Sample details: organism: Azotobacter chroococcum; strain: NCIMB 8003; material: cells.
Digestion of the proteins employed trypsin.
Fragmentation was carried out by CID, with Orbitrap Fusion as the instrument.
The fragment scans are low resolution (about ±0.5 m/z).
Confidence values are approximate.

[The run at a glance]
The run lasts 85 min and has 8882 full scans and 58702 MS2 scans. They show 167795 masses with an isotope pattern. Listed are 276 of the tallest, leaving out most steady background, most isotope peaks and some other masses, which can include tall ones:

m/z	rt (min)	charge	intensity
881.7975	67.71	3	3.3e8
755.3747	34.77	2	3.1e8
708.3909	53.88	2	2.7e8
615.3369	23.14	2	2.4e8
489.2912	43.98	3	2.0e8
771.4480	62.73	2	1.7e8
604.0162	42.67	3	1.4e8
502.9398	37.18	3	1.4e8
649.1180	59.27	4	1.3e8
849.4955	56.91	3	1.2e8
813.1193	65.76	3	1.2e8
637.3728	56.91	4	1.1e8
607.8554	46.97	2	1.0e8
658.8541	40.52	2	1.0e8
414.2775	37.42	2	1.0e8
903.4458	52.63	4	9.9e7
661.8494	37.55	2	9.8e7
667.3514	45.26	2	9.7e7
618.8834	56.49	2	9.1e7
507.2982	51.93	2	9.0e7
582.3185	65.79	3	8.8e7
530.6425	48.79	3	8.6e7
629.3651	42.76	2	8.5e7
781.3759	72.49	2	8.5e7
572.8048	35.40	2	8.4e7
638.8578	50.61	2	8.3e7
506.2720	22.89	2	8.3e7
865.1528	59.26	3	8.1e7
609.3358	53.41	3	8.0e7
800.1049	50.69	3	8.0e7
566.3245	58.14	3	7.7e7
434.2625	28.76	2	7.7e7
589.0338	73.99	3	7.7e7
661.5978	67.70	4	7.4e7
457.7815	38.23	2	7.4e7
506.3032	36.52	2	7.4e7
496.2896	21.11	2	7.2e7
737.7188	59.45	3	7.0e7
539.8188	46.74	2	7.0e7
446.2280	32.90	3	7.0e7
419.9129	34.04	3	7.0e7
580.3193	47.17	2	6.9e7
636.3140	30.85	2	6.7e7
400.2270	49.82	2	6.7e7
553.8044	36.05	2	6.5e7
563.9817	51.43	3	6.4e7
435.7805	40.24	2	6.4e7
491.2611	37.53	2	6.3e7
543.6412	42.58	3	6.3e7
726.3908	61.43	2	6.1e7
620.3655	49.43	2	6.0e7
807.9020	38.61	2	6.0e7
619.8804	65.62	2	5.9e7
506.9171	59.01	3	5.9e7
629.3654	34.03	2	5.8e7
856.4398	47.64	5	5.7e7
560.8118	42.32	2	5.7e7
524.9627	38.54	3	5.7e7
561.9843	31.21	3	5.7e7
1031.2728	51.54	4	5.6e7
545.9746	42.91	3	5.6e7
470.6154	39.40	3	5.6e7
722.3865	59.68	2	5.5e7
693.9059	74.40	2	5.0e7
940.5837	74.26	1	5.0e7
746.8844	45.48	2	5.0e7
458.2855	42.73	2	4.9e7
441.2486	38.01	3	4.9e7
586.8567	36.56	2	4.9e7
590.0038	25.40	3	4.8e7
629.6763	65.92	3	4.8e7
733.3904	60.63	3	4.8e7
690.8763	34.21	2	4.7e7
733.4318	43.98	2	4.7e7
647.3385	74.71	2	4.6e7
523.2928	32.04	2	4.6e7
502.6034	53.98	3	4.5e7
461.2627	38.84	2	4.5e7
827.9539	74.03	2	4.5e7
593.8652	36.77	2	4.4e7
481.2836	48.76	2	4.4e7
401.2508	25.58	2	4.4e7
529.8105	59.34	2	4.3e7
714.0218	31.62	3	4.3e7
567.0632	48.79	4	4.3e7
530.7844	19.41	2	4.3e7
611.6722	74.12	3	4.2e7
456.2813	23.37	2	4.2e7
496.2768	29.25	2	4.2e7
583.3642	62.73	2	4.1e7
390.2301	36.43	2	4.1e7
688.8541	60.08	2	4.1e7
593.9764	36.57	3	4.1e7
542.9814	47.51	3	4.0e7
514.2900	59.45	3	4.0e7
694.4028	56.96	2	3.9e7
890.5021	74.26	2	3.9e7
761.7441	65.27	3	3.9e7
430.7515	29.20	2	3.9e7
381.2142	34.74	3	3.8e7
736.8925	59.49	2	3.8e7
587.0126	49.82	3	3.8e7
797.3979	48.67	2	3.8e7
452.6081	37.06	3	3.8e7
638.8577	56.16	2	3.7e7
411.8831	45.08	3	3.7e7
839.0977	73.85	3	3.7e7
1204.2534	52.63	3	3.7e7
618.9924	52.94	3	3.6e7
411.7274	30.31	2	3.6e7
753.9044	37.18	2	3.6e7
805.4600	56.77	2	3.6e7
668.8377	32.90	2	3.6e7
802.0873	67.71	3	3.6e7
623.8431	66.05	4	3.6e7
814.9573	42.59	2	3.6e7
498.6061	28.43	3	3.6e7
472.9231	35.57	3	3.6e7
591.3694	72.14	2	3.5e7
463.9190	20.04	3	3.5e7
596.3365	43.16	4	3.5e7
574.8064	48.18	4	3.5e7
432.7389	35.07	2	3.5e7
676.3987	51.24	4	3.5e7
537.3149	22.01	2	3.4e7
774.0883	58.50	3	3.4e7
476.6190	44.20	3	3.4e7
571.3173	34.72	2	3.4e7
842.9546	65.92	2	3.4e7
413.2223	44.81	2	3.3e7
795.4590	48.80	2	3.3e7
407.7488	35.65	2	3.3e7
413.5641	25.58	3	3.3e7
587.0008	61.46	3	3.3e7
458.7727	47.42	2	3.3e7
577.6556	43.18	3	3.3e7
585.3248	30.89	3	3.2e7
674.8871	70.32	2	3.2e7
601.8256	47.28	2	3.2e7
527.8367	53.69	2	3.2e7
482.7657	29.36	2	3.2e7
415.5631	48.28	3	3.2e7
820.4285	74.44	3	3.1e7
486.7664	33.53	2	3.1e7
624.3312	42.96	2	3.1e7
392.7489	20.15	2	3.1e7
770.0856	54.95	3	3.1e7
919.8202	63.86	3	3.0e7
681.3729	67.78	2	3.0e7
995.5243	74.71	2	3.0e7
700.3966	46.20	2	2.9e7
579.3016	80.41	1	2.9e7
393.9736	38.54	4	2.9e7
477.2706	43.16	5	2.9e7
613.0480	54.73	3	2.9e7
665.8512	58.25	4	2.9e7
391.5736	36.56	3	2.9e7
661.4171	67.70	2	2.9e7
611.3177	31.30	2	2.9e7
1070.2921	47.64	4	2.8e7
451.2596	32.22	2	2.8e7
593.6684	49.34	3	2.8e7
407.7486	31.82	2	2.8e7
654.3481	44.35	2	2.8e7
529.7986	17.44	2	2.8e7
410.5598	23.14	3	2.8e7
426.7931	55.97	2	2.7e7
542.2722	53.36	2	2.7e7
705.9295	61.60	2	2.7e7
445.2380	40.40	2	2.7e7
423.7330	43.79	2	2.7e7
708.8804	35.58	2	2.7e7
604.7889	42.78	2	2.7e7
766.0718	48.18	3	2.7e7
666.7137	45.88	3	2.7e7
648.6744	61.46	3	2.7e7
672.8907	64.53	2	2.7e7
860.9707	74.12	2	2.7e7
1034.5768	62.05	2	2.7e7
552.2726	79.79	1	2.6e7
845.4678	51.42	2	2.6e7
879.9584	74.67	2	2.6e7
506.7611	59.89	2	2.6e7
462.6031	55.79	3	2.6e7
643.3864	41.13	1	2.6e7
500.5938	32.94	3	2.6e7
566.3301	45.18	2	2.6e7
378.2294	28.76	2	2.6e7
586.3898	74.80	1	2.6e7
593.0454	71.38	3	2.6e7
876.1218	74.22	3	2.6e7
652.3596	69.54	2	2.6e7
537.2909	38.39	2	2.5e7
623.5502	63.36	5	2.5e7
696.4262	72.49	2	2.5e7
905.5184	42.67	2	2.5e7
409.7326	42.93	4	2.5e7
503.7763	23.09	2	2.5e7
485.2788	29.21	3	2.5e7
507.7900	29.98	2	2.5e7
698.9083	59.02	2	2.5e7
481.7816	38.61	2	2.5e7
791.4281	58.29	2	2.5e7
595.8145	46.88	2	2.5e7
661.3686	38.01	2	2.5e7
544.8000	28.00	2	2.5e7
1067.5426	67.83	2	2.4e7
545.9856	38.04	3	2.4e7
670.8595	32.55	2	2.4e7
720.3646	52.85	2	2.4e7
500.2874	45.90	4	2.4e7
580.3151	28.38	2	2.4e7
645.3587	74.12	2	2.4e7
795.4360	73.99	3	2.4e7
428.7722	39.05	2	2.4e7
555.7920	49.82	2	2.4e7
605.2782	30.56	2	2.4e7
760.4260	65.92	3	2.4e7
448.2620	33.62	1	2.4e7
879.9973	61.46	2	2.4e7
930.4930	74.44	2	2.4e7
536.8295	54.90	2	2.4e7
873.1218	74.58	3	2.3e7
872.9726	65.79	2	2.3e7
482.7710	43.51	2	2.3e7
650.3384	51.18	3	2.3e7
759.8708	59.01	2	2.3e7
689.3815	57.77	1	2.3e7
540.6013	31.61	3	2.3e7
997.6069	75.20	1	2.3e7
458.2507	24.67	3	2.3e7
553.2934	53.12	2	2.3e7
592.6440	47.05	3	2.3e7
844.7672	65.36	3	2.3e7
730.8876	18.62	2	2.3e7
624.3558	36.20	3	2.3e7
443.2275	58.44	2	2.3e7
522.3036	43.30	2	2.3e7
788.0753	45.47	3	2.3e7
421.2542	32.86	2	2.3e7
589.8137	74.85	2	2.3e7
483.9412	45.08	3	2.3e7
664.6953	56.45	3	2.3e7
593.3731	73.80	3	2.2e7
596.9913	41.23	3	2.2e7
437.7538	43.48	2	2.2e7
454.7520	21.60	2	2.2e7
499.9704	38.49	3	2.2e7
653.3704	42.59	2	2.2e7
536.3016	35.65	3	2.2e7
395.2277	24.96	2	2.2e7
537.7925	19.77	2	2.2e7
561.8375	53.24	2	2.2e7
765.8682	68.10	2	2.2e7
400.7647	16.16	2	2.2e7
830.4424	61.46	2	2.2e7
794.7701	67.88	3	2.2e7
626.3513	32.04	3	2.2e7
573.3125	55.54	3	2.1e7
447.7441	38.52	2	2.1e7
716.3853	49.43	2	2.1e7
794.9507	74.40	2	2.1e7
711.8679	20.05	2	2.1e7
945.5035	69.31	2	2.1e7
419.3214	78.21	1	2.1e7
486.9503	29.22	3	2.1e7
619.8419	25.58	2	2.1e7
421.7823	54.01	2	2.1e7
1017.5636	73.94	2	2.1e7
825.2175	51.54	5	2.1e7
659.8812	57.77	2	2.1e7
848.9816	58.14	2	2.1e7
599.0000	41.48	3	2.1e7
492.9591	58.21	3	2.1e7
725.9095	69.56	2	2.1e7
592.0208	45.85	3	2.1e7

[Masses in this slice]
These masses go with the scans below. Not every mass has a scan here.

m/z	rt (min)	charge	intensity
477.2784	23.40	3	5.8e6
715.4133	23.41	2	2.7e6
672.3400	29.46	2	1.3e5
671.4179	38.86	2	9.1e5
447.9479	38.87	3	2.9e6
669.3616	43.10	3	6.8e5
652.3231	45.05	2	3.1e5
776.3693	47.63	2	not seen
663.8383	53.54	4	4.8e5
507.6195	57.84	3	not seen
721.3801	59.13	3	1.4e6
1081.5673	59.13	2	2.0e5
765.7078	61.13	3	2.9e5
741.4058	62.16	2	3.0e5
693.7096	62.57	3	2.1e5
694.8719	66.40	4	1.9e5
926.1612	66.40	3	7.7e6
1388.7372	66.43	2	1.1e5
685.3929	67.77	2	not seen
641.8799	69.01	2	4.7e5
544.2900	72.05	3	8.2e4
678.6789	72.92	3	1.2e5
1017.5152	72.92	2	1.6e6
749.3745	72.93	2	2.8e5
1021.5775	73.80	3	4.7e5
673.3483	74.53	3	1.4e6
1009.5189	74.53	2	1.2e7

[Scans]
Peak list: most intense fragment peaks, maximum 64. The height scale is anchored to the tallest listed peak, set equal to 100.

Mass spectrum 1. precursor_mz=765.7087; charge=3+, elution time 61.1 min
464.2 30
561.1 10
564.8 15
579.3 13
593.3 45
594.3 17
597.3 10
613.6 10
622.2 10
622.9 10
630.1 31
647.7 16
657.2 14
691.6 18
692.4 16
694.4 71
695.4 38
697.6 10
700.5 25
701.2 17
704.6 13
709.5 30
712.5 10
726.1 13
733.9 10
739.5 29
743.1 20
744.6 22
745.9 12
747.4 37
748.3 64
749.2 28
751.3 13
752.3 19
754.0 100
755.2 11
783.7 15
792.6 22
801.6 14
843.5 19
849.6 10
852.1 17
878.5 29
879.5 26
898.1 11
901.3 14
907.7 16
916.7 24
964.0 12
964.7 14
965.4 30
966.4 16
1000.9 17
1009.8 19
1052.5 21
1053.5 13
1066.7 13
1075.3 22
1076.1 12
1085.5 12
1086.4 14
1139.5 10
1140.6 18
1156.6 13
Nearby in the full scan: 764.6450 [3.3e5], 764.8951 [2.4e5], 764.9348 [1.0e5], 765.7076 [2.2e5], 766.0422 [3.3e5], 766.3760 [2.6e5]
Putative peptide: FKTYGC[Carbamidomethyl]GSAIASSSLATEWMK, probability 0.99
Interpreted peaks: 464.2 -> y3; 593.3 -> y4; 594.3 -> y4 isotope; 597.3 -> b5; 694.4 -> y5; 695.4 -> y5 isotope; 709.5 -> b14^2+; 747.4 -> y6-H2O; 748.3 -> y6-NH3; 749.2 -> y6-NH3 isotope; 801.6 -> b16^2+; 852.1 -> b17^2+; 878.5 -> y7; 916.7 -> b18^2+; 965.4 -> y8; 966.4 -> y8 isotope; 1052.5 -> y9; 1053.5 -> y9 isotope; 1085.5 -> b10; 1139.5 -> y10; 1156.6 -> b11

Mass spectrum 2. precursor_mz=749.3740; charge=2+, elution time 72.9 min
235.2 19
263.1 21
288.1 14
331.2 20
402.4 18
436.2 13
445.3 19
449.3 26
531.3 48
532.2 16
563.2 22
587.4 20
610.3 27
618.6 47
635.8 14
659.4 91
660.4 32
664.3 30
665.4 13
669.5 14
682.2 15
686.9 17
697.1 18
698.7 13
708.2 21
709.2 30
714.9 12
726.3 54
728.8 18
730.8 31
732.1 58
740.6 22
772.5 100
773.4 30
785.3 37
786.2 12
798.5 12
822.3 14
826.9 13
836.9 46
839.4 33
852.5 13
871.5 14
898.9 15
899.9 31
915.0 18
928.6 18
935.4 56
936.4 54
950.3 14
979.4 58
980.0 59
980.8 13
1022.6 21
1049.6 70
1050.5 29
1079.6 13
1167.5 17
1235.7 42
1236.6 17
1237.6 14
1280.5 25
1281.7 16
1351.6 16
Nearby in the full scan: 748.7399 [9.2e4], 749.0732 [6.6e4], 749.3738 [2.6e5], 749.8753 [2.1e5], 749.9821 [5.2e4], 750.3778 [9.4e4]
Putative peptide: DFGENYLQEALAK, probability 0.99
Interpreted peaks: 235.2 -> a2; 263.1 -> b2; 331.2 -> y3; 402.4 -> y4; 449.3 -> b4; 531.3 -> y5; 532.2 -> y5 isotope; 563.2 -> b5; 618.6 -> y11^2+; 659.4 -> y6; 660.4 -> y6 isotope; 708.2 -> b6-H2O; 726.3 -> b6; 740.6 -> p-H2O^2+; 772.5 -> y7; 773.4 -> y7 isotope; 822.3 -> b7-NH3; 839.4 -> b7; 935.4 -> y8; 1049.6 -> y9; 1050.5 -> y9 isotope; 1167.5 -> b10; 1235.7 -> y11; 1236.6 -> y11 isotope; 1280.5 -> b11; 1281.7 -> b11 isotope; 1351.6 -> b12

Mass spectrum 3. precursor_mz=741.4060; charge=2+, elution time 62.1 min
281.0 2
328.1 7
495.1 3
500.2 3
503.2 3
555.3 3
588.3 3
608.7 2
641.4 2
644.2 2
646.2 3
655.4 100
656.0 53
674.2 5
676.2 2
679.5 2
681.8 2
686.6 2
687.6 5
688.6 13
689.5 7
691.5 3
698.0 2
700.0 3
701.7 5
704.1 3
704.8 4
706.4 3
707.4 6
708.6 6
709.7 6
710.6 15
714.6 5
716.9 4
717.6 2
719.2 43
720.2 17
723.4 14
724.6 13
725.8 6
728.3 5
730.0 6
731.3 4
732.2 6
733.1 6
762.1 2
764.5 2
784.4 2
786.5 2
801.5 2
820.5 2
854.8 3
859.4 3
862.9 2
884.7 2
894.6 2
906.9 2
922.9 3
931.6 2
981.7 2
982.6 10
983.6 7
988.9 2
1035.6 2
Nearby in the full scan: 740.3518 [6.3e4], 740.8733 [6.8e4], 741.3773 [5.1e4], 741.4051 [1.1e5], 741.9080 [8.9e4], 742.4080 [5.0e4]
Putative peptide: TAPDDPALIQAIEK, probability 0.45; TAPDDPALLQAIEK, probability 0.45
Interpreted peaks (best match): 500.2 -> b5; 588.3 -> y5; 655.4 -> y12^2+; 894.6 -> b9; 982.6 -> y9; 983.6 -> y9 isotope

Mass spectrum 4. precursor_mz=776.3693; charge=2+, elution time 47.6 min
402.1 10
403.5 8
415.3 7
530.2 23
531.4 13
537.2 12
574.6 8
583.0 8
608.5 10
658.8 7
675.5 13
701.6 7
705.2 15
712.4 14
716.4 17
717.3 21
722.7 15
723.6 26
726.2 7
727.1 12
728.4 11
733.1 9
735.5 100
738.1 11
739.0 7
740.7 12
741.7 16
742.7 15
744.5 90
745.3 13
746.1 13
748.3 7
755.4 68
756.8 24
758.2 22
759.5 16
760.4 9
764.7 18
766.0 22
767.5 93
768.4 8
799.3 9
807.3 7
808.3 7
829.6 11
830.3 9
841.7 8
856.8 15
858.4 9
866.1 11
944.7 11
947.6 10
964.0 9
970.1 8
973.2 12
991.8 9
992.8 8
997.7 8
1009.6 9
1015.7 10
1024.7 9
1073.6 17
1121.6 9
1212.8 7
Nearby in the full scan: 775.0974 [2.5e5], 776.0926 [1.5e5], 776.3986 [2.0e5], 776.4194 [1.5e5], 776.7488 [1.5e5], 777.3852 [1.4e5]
Putative peptide: EM[Oxidation]SDEDIWKLNR, probability 0.99
Interpreted peaks: 402.1 -> y3; 415.3 -> y6^2+; 530.2 -> y4; 705.2 -> b6-H2O; 716.4 -> y5; 767.5 -> p-H2O^2+; 808.3 -> a7; 829.6 -> y6; 944.7 -> y7; 1073.6 -> y8

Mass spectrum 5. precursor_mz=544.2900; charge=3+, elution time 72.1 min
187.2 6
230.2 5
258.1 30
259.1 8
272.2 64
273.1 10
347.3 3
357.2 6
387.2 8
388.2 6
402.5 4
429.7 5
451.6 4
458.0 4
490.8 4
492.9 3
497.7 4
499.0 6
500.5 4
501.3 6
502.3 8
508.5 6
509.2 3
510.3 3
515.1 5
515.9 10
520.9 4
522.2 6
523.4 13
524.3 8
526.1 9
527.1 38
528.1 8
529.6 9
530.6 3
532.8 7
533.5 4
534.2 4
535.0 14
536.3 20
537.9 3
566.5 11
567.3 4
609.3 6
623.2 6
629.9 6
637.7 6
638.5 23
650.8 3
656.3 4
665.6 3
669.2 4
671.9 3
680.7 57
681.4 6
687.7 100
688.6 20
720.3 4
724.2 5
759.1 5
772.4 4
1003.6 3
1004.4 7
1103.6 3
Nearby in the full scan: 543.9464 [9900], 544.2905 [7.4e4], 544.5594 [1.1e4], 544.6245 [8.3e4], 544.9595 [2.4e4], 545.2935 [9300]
Putative peptide: AWVDEVFRQIDPR, probability 0.99
Interpreted peaks: 230.2 -> a2; 258.1 -> b2; 272.2 -> y2; 357.2 -> b3; 387.2 -> y3; 502.3 -> b8^2+; 515.9 -> y8^2+; 566.5 -> b9^2+; 680.7 -> b11^2+; 687.7 -> y11^2+; 1003.6 -> b8

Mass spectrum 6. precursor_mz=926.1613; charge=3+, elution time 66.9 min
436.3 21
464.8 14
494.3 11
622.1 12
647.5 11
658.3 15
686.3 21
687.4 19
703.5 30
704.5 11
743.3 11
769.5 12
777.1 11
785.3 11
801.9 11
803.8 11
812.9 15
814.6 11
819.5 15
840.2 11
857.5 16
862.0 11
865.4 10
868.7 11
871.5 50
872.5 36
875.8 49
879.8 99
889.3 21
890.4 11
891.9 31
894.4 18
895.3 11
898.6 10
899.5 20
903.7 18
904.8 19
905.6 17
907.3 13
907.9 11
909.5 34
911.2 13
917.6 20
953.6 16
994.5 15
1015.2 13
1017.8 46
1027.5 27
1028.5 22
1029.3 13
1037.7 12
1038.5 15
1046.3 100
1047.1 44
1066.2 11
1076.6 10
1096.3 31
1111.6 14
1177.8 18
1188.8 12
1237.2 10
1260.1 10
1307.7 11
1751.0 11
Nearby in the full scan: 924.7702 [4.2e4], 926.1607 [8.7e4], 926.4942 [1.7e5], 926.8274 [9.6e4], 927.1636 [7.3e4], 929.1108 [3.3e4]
Putative peptide: FIYYVGPVDPVRDEVVGPAGPTTATR, probability 0.90
Interpreted peaks: 436.3 -> y9^2+; 464.8 -> y10^2+; 703.5 -> y7; 704.5 -> y7 isotope; 743.3 -> b6; 785.3 -> y23^3+; 862.0 -> y17^2+; 871.5 -> y9; 875.8 -> b15^2+; 953.6 -> b17^2+; 1017.8 -> y20^2+; 1027.5 -> y11; 1046.3 -> y21^2+; 1066.2 -> b20^2+

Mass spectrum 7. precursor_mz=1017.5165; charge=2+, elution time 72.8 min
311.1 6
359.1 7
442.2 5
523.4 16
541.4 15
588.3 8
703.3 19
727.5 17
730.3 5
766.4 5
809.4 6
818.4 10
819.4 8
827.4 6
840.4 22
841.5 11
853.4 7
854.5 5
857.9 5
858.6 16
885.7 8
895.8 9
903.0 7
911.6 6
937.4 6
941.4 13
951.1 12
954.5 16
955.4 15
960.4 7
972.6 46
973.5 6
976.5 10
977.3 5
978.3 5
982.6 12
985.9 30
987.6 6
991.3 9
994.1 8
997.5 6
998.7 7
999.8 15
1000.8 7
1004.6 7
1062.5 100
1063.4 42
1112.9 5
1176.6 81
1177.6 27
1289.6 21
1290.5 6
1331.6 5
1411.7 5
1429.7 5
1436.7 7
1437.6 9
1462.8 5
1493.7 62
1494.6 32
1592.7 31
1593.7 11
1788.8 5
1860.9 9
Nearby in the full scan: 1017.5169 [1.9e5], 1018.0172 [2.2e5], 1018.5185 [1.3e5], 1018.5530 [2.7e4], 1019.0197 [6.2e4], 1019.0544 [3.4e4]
Putative peptide: TGAVLVGM[Oxidation]LNPFDDDNIAR, probability 0.80; AGTVLVGM[Oxidation]LNPFDDDNIAR, probability 0.10
Interpreted peaks (best match): 311.1 -> b4-H2O; 359.1 -> y3; 442.2 -> b5; 523.4 -> b6-H2O; 541.4 -> b6; 588.3 -> y5; 703.3 -> y6; 727.5 -> b8-H2O; 818.4 -> y7; 840.4 -> b9-H2O; 841.5 -> b9-H2O isotope; 853.4 -> y15^2+; 858.6 -> b9; 903.0 -> y16^2+; 954.5 -> b10-H2O; 972.6 -> b10; 973.5 -> b10 isotope; 1062.5 -> y9; 1063.4 -> y9 isotope; 1176.6 -> y10; 1177.6 -> y10 isotope; 1289.6 -> y11; 1290.5 -> y11 isotope; 1331.6 -> b13; 1429.7 -> b14-NH3; 1436.7 -> y12; 1493.7 -> y13; 1494.6 -> y13 isotope; 1592.7 -> y14; 1593.7 -> y14 isotope; 1788.8 -> b17

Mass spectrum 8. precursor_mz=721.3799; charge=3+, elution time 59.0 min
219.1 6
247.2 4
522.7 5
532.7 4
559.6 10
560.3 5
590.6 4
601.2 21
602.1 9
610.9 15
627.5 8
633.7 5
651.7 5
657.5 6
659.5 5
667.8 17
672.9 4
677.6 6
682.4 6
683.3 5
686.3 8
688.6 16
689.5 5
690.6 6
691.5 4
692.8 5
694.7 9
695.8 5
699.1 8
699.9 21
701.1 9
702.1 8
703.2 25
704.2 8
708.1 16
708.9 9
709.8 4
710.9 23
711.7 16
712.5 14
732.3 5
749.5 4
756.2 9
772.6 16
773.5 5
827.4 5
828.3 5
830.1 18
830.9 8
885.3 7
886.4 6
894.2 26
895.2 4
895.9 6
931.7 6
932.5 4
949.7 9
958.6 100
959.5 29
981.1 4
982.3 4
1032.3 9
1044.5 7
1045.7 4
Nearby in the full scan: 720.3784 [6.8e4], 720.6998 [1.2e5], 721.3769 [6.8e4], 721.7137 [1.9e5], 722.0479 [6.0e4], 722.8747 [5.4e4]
Putative peptide: VFEQDETIRPDTTLEGLAK, probability 0.98
Interpreted peaks: 219.1 -> a2; 247.2 -> b2; 601.2 -> y11^2+ or b5-H2O; 688.6 -> y18^3+; 708.1 -> y13^2+; 772.6 -> y14^2+; 830.1 -> y15^2+; 894.2 -> y16^2+; 949.7 -> y17-H2O^2+; 958.6 -> y17^2+; 1032.3 -> y18^2+; 1044.5 -> y10

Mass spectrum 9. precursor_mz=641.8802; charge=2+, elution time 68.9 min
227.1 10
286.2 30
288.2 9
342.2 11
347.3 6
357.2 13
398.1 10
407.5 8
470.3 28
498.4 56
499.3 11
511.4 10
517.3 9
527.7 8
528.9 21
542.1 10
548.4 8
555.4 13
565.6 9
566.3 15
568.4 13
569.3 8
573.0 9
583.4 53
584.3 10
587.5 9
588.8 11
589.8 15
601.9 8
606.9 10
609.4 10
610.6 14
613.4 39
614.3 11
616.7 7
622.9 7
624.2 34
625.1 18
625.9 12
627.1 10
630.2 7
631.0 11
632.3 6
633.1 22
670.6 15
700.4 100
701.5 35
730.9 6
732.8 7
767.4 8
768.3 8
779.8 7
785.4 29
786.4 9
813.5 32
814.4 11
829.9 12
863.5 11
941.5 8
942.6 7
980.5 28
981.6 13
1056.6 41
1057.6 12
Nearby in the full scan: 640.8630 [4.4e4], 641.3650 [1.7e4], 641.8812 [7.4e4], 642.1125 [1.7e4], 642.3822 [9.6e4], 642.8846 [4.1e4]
Putative peptide: LLDQLSDPLLR, probability 0.99
Interpreted peaks: 227.1 -> b2; 288.2 -> y2; 342.2 -> b3; 407.5 -> y7^2+; 470.3 -> b4; 498.4 -> y4; 499.3 -> y4 isotope; 528.9 -> y9^2+; 566.3 -> b5-NH3; 583.4 -> b5; 584.3 -> b5 isotope; 613.4 -> y5; 614.3 -> y5 isotope; 633.1 -> p-H2O^2+; 700.4 -> y6; 701.5 -> y6 isotope; 767.4 -> b7-H2O; 785.4 -> b7; 786.4 -> b7 isotope; 813.5 -> y7; 814.4 -> y7 isotope; 941.5 -> y8; 1056.6 -> y9; 1057.6 -> y9 isotope

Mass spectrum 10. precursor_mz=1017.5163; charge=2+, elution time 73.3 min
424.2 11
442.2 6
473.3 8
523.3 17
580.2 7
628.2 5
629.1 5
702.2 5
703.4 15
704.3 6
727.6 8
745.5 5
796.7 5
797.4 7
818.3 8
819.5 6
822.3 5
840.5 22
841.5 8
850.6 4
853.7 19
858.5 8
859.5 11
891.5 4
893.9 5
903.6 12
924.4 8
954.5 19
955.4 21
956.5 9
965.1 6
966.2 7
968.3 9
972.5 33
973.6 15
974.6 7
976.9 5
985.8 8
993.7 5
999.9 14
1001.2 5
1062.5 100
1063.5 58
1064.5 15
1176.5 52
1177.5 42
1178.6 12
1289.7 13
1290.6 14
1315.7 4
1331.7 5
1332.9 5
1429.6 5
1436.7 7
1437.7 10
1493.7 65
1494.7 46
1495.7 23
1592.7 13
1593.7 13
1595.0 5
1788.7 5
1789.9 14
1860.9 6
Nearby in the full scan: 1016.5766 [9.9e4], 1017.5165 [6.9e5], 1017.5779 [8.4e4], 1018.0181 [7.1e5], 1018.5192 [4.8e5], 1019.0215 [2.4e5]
Putative peptide: TGAVLVGM[Oxidation]LNPFDDDNIAR, probability 0.85
Interpreted peaks: 424.2 -> b5-H2O; 442.2 -> b5; 473.3 -> y4; 523.3 -> b6-H2O; 703.4 -> y6; 704.3 -> y6 isotope; 745.5 -> b8; 818.3 -> y7; 840.5 -> b9-H2O; 853.7 -> y15^2+; 858.5 -> b9; 954.5 -> b10-H2O; 955.4 -> b10-NH3; 956.5 -> b10-NH3 isotope; 972.5 -> b10; 973.6 -> b10 isotope; 1062.5 -> y9; 1063.5 -> y9 isotope; 1176.5 -> y10; 1177.5 -> y10 isotope; 1289.7 -> y11; 1331.7 -> b13; 1332.9 -> b13 isotope; 1429.6 -> b14-NH3; 1436.7 -> y12; 1493.7 -> y13; 1494.7 -> y13 isotope; 1592.7 -> y14; 1593.7 -> y14 isotope; 1788.7 -> b17

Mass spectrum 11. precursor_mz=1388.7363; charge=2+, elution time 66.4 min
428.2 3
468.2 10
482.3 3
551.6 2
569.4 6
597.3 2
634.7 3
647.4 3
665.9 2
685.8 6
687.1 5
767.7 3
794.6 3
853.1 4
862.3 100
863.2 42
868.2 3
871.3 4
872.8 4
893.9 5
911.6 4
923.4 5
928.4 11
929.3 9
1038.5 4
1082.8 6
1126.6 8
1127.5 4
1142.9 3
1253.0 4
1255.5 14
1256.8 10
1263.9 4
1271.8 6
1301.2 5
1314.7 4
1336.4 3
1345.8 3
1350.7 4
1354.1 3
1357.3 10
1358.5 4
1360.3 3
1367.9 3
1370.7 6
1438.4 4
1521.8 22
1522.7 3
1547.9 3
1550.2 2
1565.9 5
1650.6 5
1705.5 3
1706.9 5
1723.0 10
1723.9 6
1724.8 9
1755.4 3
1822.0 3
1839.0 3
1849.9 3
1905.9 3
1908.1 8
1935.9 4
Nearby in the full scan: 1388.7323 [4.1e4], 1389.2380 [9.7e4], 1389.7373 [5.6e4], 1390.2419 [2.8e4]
Putative peptide: FIYYVGPVDPVRDEVVGPAGPTTATR, probability 0.90
Interpreted peaks: 569.4 -> b4-H2O; 685.8 -> y14^2+; 862.3 -> y17^2+; 871.3 -> y9; 928.4 -> y10; 1126.6 -> y12; 1127.5 -> y12 isotope; 1255.5 -> y13; 1370.7 -> y14; 1521.8 -> b13; 1522.7 -> b13 isotope; 1650.6 -> b14; 1723.0 -> y17; 1723.9 -> y17 isotope; 1905.9 -> b17

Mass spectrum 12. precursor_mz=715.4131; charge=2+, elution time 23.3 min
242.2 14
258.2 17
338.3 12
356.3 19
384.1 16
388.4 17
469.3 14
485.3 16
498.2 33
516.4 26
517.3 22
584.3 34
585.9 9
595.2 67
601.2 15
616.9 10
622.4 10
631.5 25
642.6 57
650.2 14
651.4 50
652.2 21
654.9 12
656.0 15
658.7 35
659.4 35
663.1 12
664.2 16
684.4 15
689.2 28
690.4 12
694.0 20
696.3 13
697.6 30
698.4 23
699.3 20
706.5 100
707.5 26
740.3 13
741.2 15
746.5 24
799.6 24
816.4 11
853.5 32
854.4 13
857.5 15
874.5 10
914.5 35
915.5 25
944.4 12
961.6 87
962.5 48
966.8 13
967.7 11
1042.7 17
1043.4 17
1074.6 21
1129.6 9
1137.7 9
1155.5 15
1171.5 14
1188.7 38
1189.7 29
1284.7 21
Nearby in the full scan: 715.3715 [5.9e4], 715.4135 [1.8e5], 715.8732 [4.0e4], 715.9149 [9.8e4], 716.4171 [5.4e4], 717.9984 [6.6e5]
Putative peptide: LKNLSQDDKLQK, probability 0.99
Interpreted peaks: 242.2 -> b2; 258.2 -> y2-NH3; 338.3 -> b3-H2O; 356.3 -> b3; 388.4 -> y3; 469.3 -> b4; 516.4 -> y4; 595.2 -> y10^2+; 631.5 -> y5; 642.6 -> b11^2+; 684.4 -> b6; 706.5 -> p-H2O^2+; 746.5 -> y6; 799.6 -> b7; 857.5 -> y7-NH3; 874.5 -> y7; 914.5 -> b8; 915.5 -> b8 isotope; 961.6 -> y8; 962.5 -> y8 isotope; 1042.7 -> b9; 1074.6 -> y9; 1137.7 -> b10-H2O; 1188.7 -> y10; 1189.7 -> y10 isotope

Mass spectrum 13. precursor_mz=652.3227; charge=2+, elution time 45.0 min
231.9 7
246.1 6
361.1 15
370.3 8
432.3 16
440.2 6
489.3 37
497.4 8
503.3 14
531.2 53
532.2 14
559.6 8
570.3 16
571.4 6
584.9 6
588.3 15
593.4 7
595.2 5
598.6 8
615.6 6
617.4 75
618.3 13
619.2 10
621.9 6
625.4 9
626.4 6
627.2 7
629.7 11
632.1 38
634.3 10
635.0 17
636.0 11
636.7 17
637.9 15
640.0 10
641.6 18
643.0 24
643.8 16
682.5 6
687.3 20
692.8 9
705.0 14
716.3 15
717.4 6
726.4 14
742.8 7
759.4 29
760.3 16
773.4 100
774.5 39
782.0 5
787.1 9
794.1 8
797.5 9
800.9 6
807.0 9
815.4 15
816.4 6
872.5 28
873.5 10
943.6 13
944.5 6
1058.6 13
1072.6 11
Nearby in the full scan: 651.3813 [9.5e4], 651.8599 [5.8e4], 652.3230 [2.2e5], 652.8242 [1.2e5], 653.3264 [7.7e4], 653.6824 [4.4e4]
Putative peptide: AC[Carbamidomethyl]EAVGVQGWAR, probability 0.99
Interpreted peaks: 246.1 -> y2; 361.1 -> b3; 432.3 -> y3 or b4; 489.3 -> y4; 503.3 -> a5; 531.2 -> b5; 532.2 -> b5 isotope; 570.3 -> b6-H2O; 571.4 -> b6-H2O isotope; 588.3 -> b6; 617.4 -> y5; 618.3 -> y5 isotope; 687.3 -> b7; 716.3 -> y6; 717.4 -> y6 isotope; 773.4 -> y7; 774.5 -> y7 isotope; 815.4 -> b8; 816.4 -> b8 isotope; 872.5 -> y8; 873.5 -> y8 isotope; 943.6 -> y9; 944.5 -> y9 isotope; 1058.6 -> b10; 1072.6 -> y10

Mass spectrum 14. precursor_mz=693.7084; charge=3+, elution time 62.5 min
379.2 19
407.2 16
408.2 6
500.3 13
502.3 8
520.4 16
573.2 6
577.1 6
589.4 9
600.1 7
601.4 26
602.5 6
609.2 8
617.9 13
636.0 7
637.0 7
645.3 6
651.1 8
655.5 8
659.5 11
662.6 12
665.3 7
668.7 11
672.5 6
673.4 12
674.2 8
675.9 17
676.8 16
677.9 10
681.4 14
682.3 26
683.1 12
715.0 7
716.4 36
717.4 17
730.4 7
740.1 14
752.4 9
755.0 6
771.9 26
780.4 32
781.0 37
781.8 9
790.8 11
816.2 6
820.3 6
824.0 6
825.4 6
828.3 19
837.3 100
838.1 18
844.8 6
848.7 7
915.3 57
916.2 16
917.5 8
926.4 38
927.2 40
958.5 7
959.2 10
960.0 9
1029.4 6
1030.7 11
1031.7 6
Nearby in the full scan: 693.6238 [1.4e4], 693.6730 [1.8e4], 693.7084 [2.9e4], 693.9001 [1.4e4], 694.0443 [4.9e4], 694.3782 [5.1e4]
Putative peptide: YSGVLGINIGKNFDTPVER, probability 0.99
Interpreted peaks: 379.2 -> a4; 407.2 -> b4; 408.2 -> b4 isotope; 500.3 -> y4; 502.3 -> b5-H2O; 520.4 -> b5; 601.4 -> y5; 602.5 -> y5 isotope; 672.5 -> b7-H2O; 673.4 -> b13-H2O^2+ or b7-NH3; 682.3 -> b13^2+; 716.4 -> y6; 717.4 -> y6 isotope; 740.1 -> b14^2+; 780.4 -> y14^2+; 837.3 -> y15^2+; 915.3 -> y17^2+; 917.5 -> b9; 958.5 -> y18^2+

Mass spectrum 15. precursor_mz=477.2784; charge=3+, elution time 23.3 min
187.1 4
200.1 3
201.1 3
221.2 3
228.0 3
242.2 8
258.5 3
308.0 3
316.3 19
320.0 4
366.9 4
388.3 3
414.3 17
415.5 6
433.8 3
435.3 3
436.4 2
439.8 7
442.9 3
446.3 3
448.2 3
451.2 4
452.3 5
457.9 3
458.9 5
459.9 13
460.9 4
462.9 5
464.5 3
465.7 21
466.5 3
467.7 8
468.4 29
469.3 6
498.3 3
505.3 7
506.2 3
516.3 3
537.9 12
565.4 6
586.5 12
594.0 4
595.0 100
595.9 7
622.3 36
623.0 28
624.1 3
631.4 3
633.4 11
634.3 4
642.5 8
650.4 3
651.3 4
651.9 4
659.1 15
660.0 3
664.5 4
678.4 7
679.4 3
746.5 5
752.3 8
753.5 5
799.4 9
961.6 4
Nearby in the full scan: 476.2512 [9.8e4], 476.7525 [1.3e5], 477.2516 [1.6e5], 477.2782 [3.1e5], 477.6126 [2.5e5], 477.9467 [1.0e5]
The same neutral mass as scan 12, in a different charge state and at about the same time. Shared peaks include that scan's b7, b11^2+, y3, y4, y5, y6, y8 and y10^2+.
Putative peptide: LKNLSQDDKLQK, probability 0.99
Interpreted peaks: 242.2 -> b2; 316.3 -> y5^2+; 388.3 -> y3; 452.3 -> b4-NH3; 457.9 -> b8^2+; 516.3 -> y4; 537.9 -> y9^2+; 595.0 -> y10^2+; 631.4 -> y5; 633.4 -> b11-H2O^2+; 642.5 -> b11^2+; 659.1 -> y11^2+; 746.5 -> y6; 799.4 -> b7; 961.6 -> y8

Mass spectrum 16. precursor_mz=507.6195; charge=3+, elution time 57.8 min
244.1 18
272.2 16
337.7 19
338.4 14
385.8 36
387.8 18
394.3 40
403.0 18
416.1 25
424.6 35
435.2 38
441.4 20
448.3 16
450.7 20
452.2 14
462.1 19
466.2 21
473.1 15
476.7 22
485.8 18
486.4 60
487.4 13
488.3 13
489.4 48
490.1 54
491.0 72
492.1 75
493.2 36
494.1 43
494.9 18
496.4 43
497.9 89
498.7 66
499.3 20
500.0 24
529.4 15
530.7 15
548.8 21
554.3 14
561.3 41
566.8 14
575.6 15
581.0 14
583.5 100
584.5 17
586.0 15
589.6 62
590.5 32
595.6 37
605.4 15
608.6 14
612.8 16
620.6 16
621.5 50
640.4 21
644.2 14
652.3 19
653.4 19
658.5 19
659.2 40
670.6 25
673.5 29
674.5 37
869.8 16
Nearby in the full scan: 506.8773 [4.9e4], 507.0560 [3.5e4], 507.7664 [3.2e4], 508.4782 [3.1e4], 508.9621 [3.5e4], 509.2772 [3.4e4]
Putative peptide: unknown

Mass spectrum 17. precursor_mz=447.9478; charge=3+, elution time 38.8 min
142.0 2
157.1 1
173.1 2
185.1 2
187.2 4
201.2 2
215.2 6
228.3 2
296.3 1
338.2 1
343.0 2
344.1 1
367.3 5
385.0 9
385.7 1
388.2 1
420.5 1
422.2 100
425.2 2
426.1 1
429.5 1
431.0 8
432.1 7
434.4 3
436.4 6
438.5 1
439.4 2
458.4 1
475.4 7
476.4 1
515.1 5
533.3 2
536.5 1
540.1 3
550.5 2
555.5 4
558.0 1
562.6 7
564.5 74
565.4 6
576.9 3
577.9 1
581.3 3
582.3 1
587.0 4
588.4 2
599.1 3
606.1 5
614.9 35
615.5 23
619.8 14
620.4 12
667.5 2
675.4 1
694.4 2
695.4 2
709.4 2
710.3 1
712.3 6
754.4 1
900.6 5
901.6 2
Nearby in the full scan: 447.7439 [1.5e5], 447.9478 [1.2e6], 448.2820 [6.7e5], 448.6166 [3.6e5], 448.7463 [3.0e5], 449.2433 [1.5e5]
Putative peptide: ITVKPGASLSLQK, probability 0.99
Interpreted peaks: 187.2 -> a2; 215.2 -> b2; 434.4 -> b9^2+; 475.4 -> y4; 476.4 -> y4 isotope; 515.1 -> y10^2+; 564.5 -> y11^2+; 588.4 -> y5; 614.9 -> y12^2+; 900.6 -> y9; 901.6 -> y9 isotope

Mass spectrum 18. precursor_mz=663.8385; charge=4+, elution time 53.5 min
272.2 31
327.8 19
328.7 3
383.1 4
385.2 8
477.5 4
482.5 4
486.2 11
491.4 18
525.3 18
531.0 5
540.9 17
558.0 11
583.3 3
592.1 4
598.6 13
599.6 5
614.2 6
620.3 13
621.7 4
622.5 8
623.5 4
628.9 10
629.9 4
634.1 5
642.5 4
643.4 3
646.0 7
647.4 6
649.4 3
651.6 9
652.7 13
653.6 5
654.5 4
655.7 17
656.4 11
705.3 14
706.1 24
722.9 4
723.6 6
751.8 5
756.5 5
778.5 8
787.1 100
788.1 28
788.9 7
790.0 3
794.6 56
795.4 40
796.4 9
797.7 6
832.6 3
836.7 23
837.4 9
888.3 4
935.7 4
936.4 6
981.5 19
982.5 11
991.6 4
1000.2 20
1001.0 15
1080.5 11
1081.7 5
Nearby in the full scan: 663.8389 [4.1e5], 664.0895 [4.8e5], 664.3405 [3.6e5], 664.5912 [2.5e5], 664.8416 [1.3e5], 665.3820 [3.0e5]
Putative peptide: RLDTPPDWVYVNHFEEPREPR, probability 0.99
Interpreted peaks: 272.2 -> y2; 327.8 -> y5^2+; 385.2 -> b3; 486.2 -> b4; 491.4 -> b8^2+; 525.3 -> y12^3+; 540.9 -> b9^2+; 558.0 -> y13^3+; 583.3 -> b5; 620.3 -> y14^3+; 622.5 -> b10^2+; 655.7 -> y10^2+; 705.3 -> y11^2+; 787.1 -> y12^2+; 794.6 -> b19^3+; 836.7 -> y13^2+; 981.5 -> b8; 982.5 -> b8 isotope; 1000.2 -> b16^2+; 1080.5 -> b9; 1081.7 -> b9 isotope

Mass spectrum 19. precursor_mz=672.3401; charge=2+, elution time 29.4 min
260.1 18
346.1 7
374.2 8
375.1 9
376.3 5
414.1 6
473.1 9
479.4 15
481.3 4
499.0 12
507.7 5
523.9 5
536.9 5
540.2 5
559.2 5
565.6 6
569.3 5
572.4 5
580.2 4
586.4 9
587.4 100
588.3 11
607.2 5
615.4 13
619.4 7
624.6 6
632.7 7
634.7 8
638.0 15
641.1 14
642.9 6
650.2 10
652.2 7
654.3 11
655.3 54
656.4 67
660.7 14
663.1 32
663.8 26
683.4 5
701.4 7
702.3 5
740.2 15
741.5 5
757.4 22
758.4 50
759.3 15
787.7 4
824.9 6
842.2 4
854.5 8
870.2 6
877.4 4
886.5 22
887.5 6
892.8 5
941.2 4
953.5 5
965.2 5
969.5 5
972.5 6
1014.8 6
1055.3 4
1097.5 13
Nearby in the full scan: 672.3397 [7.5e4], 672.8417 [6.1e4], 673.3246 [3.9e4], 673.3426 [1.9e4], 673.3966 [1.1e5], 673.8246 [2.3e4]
Putative peptide: ISEQQGNPDLSR, probability 0.99
Interpreted peaks: 375.1 -> y3; 499.0 -> y9-H2O^2+; 507.7 -> y9^2+; 572.4 -> y10^2+; 586.4 -> b5; 587.4 -> y5; 588.3 -> y5 isotope; 615.4 -> a6; 663.1 -> p-H2O^2+; 683.4 -> y6-H2O; 701.4 -> y6; 757.4 -> b7; 758.4 -> y7; 759.3 -> y7 isotope; 854.5 -> b8; 886.5 -> y8; 887.5 -> y8 isotope; 969.5 -> b9

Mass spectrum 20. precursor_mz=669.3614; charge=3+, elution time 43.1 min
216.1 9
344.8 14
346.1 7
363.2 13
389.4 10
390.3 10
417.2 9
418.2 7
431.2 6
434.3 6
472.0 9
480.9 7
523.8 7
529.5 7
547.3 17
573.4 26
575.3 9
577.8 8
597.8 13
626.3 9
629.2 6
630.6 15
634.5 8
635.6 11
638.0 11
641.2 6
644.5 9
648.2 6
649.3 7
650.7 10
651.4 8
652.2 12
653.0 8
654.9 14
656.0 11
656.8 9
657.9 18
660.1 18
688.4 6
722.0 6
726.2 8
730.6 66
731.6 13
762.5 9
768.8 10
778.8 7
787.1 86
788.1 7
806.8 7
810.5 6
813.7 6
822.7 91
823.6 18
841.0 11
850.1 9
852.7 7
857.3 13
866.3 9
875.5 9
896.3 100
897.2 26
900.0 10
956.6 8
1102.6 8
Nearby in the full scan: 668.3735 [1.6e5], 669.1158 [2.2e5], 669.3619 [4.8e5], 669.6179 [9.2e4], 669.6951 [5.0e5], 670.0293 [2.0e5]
Putative peptide: TNFALNAEVRSDLGKGASR, probability 0.99
Interpreted peaks: 216.1 -> b2; 344.8 -> y7^2+; 346.1 -> b3-NH3; 363.2 -> b3; 417.2 -> b4-NH3; 434.3 -> b4; 472.0 -> b9-H2O^2+; 480.9 -> b9^2+; 523.8 -> y10^2+; 547.3 -> b5; 573.4 -> y11^2+; 575.3 -> y6; 638.0 -> y12^2+; 660.1 -> b12^2+; 688.4 -> y7; 730.6 -> y14^2+; 787.1 -> y15^2+; 822.7 -> y16^2+; 896.3 -> y17^2+

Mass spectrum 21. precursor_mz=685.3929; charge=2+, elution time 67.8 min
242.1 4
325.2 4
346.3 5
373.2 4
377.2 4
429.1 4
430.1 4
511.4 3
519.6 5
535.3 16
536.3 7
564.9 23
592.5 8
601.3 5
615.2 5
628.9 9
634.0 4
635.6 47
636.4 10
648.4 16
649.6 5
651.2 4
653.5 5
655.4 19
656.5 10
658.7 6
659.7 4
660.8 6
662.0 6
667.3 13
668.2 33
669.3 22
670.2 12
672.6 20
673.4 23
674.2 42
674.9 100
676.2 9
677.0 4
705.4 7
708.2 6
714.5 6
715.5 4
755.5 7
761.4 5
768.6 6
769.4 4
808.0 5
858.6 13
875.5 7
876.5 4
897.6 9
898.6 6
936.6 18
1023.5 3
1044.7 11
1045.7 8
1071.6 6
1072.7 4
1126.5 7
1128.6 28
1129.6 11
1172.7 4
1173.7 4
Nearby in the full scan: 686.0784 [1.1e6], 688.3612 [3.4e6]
Putative peptide: LQGPVNLISAAMR, probability 0.99
Interpreted peaks: 242.1 -> b2; 377.2 -> y3; 535.3 -> y5; 564.9 -> y11^2+; 592.5 -> b6-NH3; 628.9 -> y12^2+; 648.4 -> y6; 649.6 -> y6 isotope; 676.2 -> p-H2O^2+; 705.4 -> b7-NH3; 761.4 -> y7; 858.6 -> y8-NH3; 875.5 -> y8; 876.5 -> y8 isotope; 1071.6 -> y10; 1072.7 -> y10 isotope; 1128.6 -> y11; 1129.6 -> y11 isotope

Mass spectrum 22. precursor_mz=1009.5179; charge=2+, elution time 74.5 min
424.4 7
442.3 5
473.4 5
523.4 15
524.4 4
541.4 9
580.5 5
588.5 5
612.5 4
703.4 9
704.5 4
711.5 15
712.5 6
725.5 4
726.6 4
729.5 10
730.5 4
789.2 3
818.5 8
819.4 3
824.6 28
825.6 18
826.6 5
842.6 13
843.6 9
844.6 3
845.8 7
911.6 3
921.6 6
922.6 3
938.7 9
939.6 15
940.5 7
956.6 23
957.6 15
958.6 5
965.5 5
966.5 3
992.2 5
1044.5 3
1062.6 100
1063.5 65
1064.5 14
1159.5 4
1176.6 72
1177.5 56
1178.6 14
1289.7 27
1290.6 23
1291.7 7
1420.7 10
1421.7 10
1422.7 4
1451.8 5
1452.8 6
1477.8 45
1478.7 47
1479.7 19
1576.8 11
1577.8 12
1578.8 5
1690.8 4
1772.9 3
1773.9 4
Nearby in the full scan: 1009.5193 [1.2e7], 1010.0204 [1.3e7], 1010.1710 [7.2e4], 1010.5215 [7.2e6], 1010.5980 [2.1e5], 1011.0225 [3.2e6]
Relative to scan 10, the neutral mass is about 16.00 Da lighter. The peaks in common include that scan's b5, y4, y6, y7, y9, y10 and y11. Shifted by that mass: scan 10's b8 to 729.5, b9 to 842.6, b10 to 956.6, b17 to 1772.9, y12 to 1420.7.
Putative peptide: TGAVLVGMLNPFDDDNIAR, probability 0.90
Interpreted peaks: 424.4 -> b5-H2O; 442.3 -> b5; 473.4 -> y4; 523.4 -> b6-H2O; 541.4 -> b6; 580.5 -> b7-H2O; 588.5 -> y5; 703.4 -> y6; 704.5 -> y6 isotope; 711.5 -> b8-H2O; 729.5 -> b8; 730.5 -> b8 isotope; 818.5 -> y7; 819.4 -> y7 isotope; 824.6 -> b9-H2O; 825.6 -> b9-H2O isotope; 842.6 -> b9; 843.6 -> b9 isotope; 921.6 -> y17-H2O^2+; 938.7 -> b10-H2O; 939.6 -> b10-NH3; 940.5 -> b10-NH3 isotope; 956.6 -> b10; 957.6 -> b10 isotope; 965.5 -> y8; 966.5 -> y8 isotope; 1044.5 -> y9-H2O; 1062.6 -> y9; 1063.5 -> y9 isotope; 1159.5 -> y10-NH3; 1176.6 -> y10; 1177.5 -> y10 isotope; 1289.7 -> y11; 1290.6 -> y11 isotope; 1420.7 -> y12; 1421.7 -> y12 isotope; 1477.8 -> y13; 1478.7 -> y13 isotope; 1576.8 -> y14; 1577.8 -> y14 isotope; 1772.9 -> b17

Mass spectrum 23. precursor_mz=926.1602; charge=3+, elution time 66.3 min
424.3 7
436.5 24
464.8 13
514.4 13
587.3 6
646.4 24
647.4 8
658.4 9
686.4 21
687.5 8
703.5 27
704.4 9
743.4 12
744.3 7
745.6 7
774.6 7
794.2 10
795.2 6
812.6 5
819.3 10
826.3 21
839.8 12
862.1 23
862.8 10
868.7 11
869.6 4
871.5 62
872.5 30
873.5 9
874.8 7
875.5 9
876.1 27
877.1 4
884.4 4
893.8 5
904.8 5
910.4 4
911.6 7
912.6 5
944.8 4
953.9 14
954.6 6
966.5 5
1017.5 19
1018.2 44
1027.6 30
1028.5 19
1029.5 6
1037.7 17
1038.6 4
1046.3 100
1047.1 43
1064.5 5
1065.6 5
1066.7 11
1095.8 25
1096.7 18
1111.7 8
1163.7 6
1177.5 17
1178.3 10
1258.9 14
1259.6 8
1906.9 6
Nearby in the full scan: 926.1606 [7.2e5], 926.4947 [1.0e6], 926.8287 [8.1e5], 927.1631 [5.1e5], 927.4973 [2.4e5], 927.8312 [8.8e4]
Same precursor as scan 6. Recurring here: scan 6's y7, y9, y9^2+, y10^2+, y11, y17^2+, y20^2+ and y21^2+.
Putative peptide: FIYYVGPVDPVRDEVVGPAGPTTATR, probability 0.99
Interpreted peaks: 424.3 -> b3; 436.5 -> y9^2+; 464.8 -> y10^2+; 514.4 -> y11^2+; 587.3 -> b4; 646.4 -> y6; 647.4 -> y6 isotope; 658.4 -> a5; 703.5 -> y7; 704.4 -> y7 isotope; 743.4 -> b6; 744.3 -> b6 isotope; 774.6 -> y8; 826.3 -> b14^2+; 839.8 -> y24^3+; 862.1 -> y17^2+; 871.5 -> y9; 872.5 -> y9 isotope; 875.5 -> b15^2+; 953.9 -> b17^2+; 1017.5 -> y20^2+; 1027.6 -> y11; 1028.5 -> y11 isotope; 1037.7 -> b19^2+; 1046.3 -> y21^2+; 1095.8 -> y22^2+; 1177.5 -> y23^2+; 1258.9 -> y24^2+

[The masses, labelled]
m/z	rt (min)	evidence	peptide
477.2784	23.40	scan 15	LKNLSQDDKLQK
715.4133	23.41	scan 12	LKNLSQDDKLQK
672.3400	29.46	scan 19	ISEQQGNPDLSR
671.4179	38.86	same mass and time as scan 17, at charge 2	ITVKPGASLSLQK
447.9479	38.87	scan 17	ITVKPGASLSLQK
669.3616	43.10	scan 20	TNFALNAEVRSDLGKGASR
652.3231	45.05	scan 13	AC[Carbamidomethyl]EAVGVQGWAR
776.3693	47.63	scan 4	EM[Oxidation]SDEDIWKLNR
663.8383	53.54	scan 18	RLDTPPDWVYVNHFEEPREPR
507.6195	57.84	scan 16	no label
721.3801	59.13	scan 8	VFEQDETIRPDTTLEGLAK
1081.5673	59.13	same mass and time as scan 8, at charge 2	VFEQDETIRPDTTLEGLAK
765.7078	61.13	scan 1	FKTYGC[Carbamidomethyl]GSAIASSSLATEWMK
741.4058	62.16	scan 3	TAPDDPALIQAIEK (I or L uncertain)
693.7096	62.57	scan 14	YSGVLGINIGKNFDTPVER
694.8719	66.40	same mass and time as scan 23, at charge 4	FIYYVGPVDPVRDEVVGPAGPTTATR
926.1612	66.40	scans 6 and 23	FIYYVGPVDPVRDEVVGPAGPTTATR
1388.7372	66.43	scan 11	FIYYVGPVDPVRDEVVGPAGPTTATR
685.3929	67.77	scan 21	LQGPVNLISAAMR
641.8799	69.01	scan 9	LLDQLSDPLLR
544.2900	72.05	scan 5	AWVDEVFRQIDPR
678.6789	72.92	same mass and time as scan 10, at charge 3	TGAVLVGM[Oxidation]LNPFDDDNIAR
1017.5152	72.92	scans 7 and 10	TGAVLVGM[Oxidation]LNPFDDDNIAR
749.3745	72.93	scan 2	DFGENYLQEALAK
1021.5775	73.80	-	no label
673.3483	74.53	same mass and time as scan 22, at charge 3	TGAVLVGMLNPFDDDNIAR
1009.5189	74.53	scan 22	TGAVLVGMLNPFDDDNIAR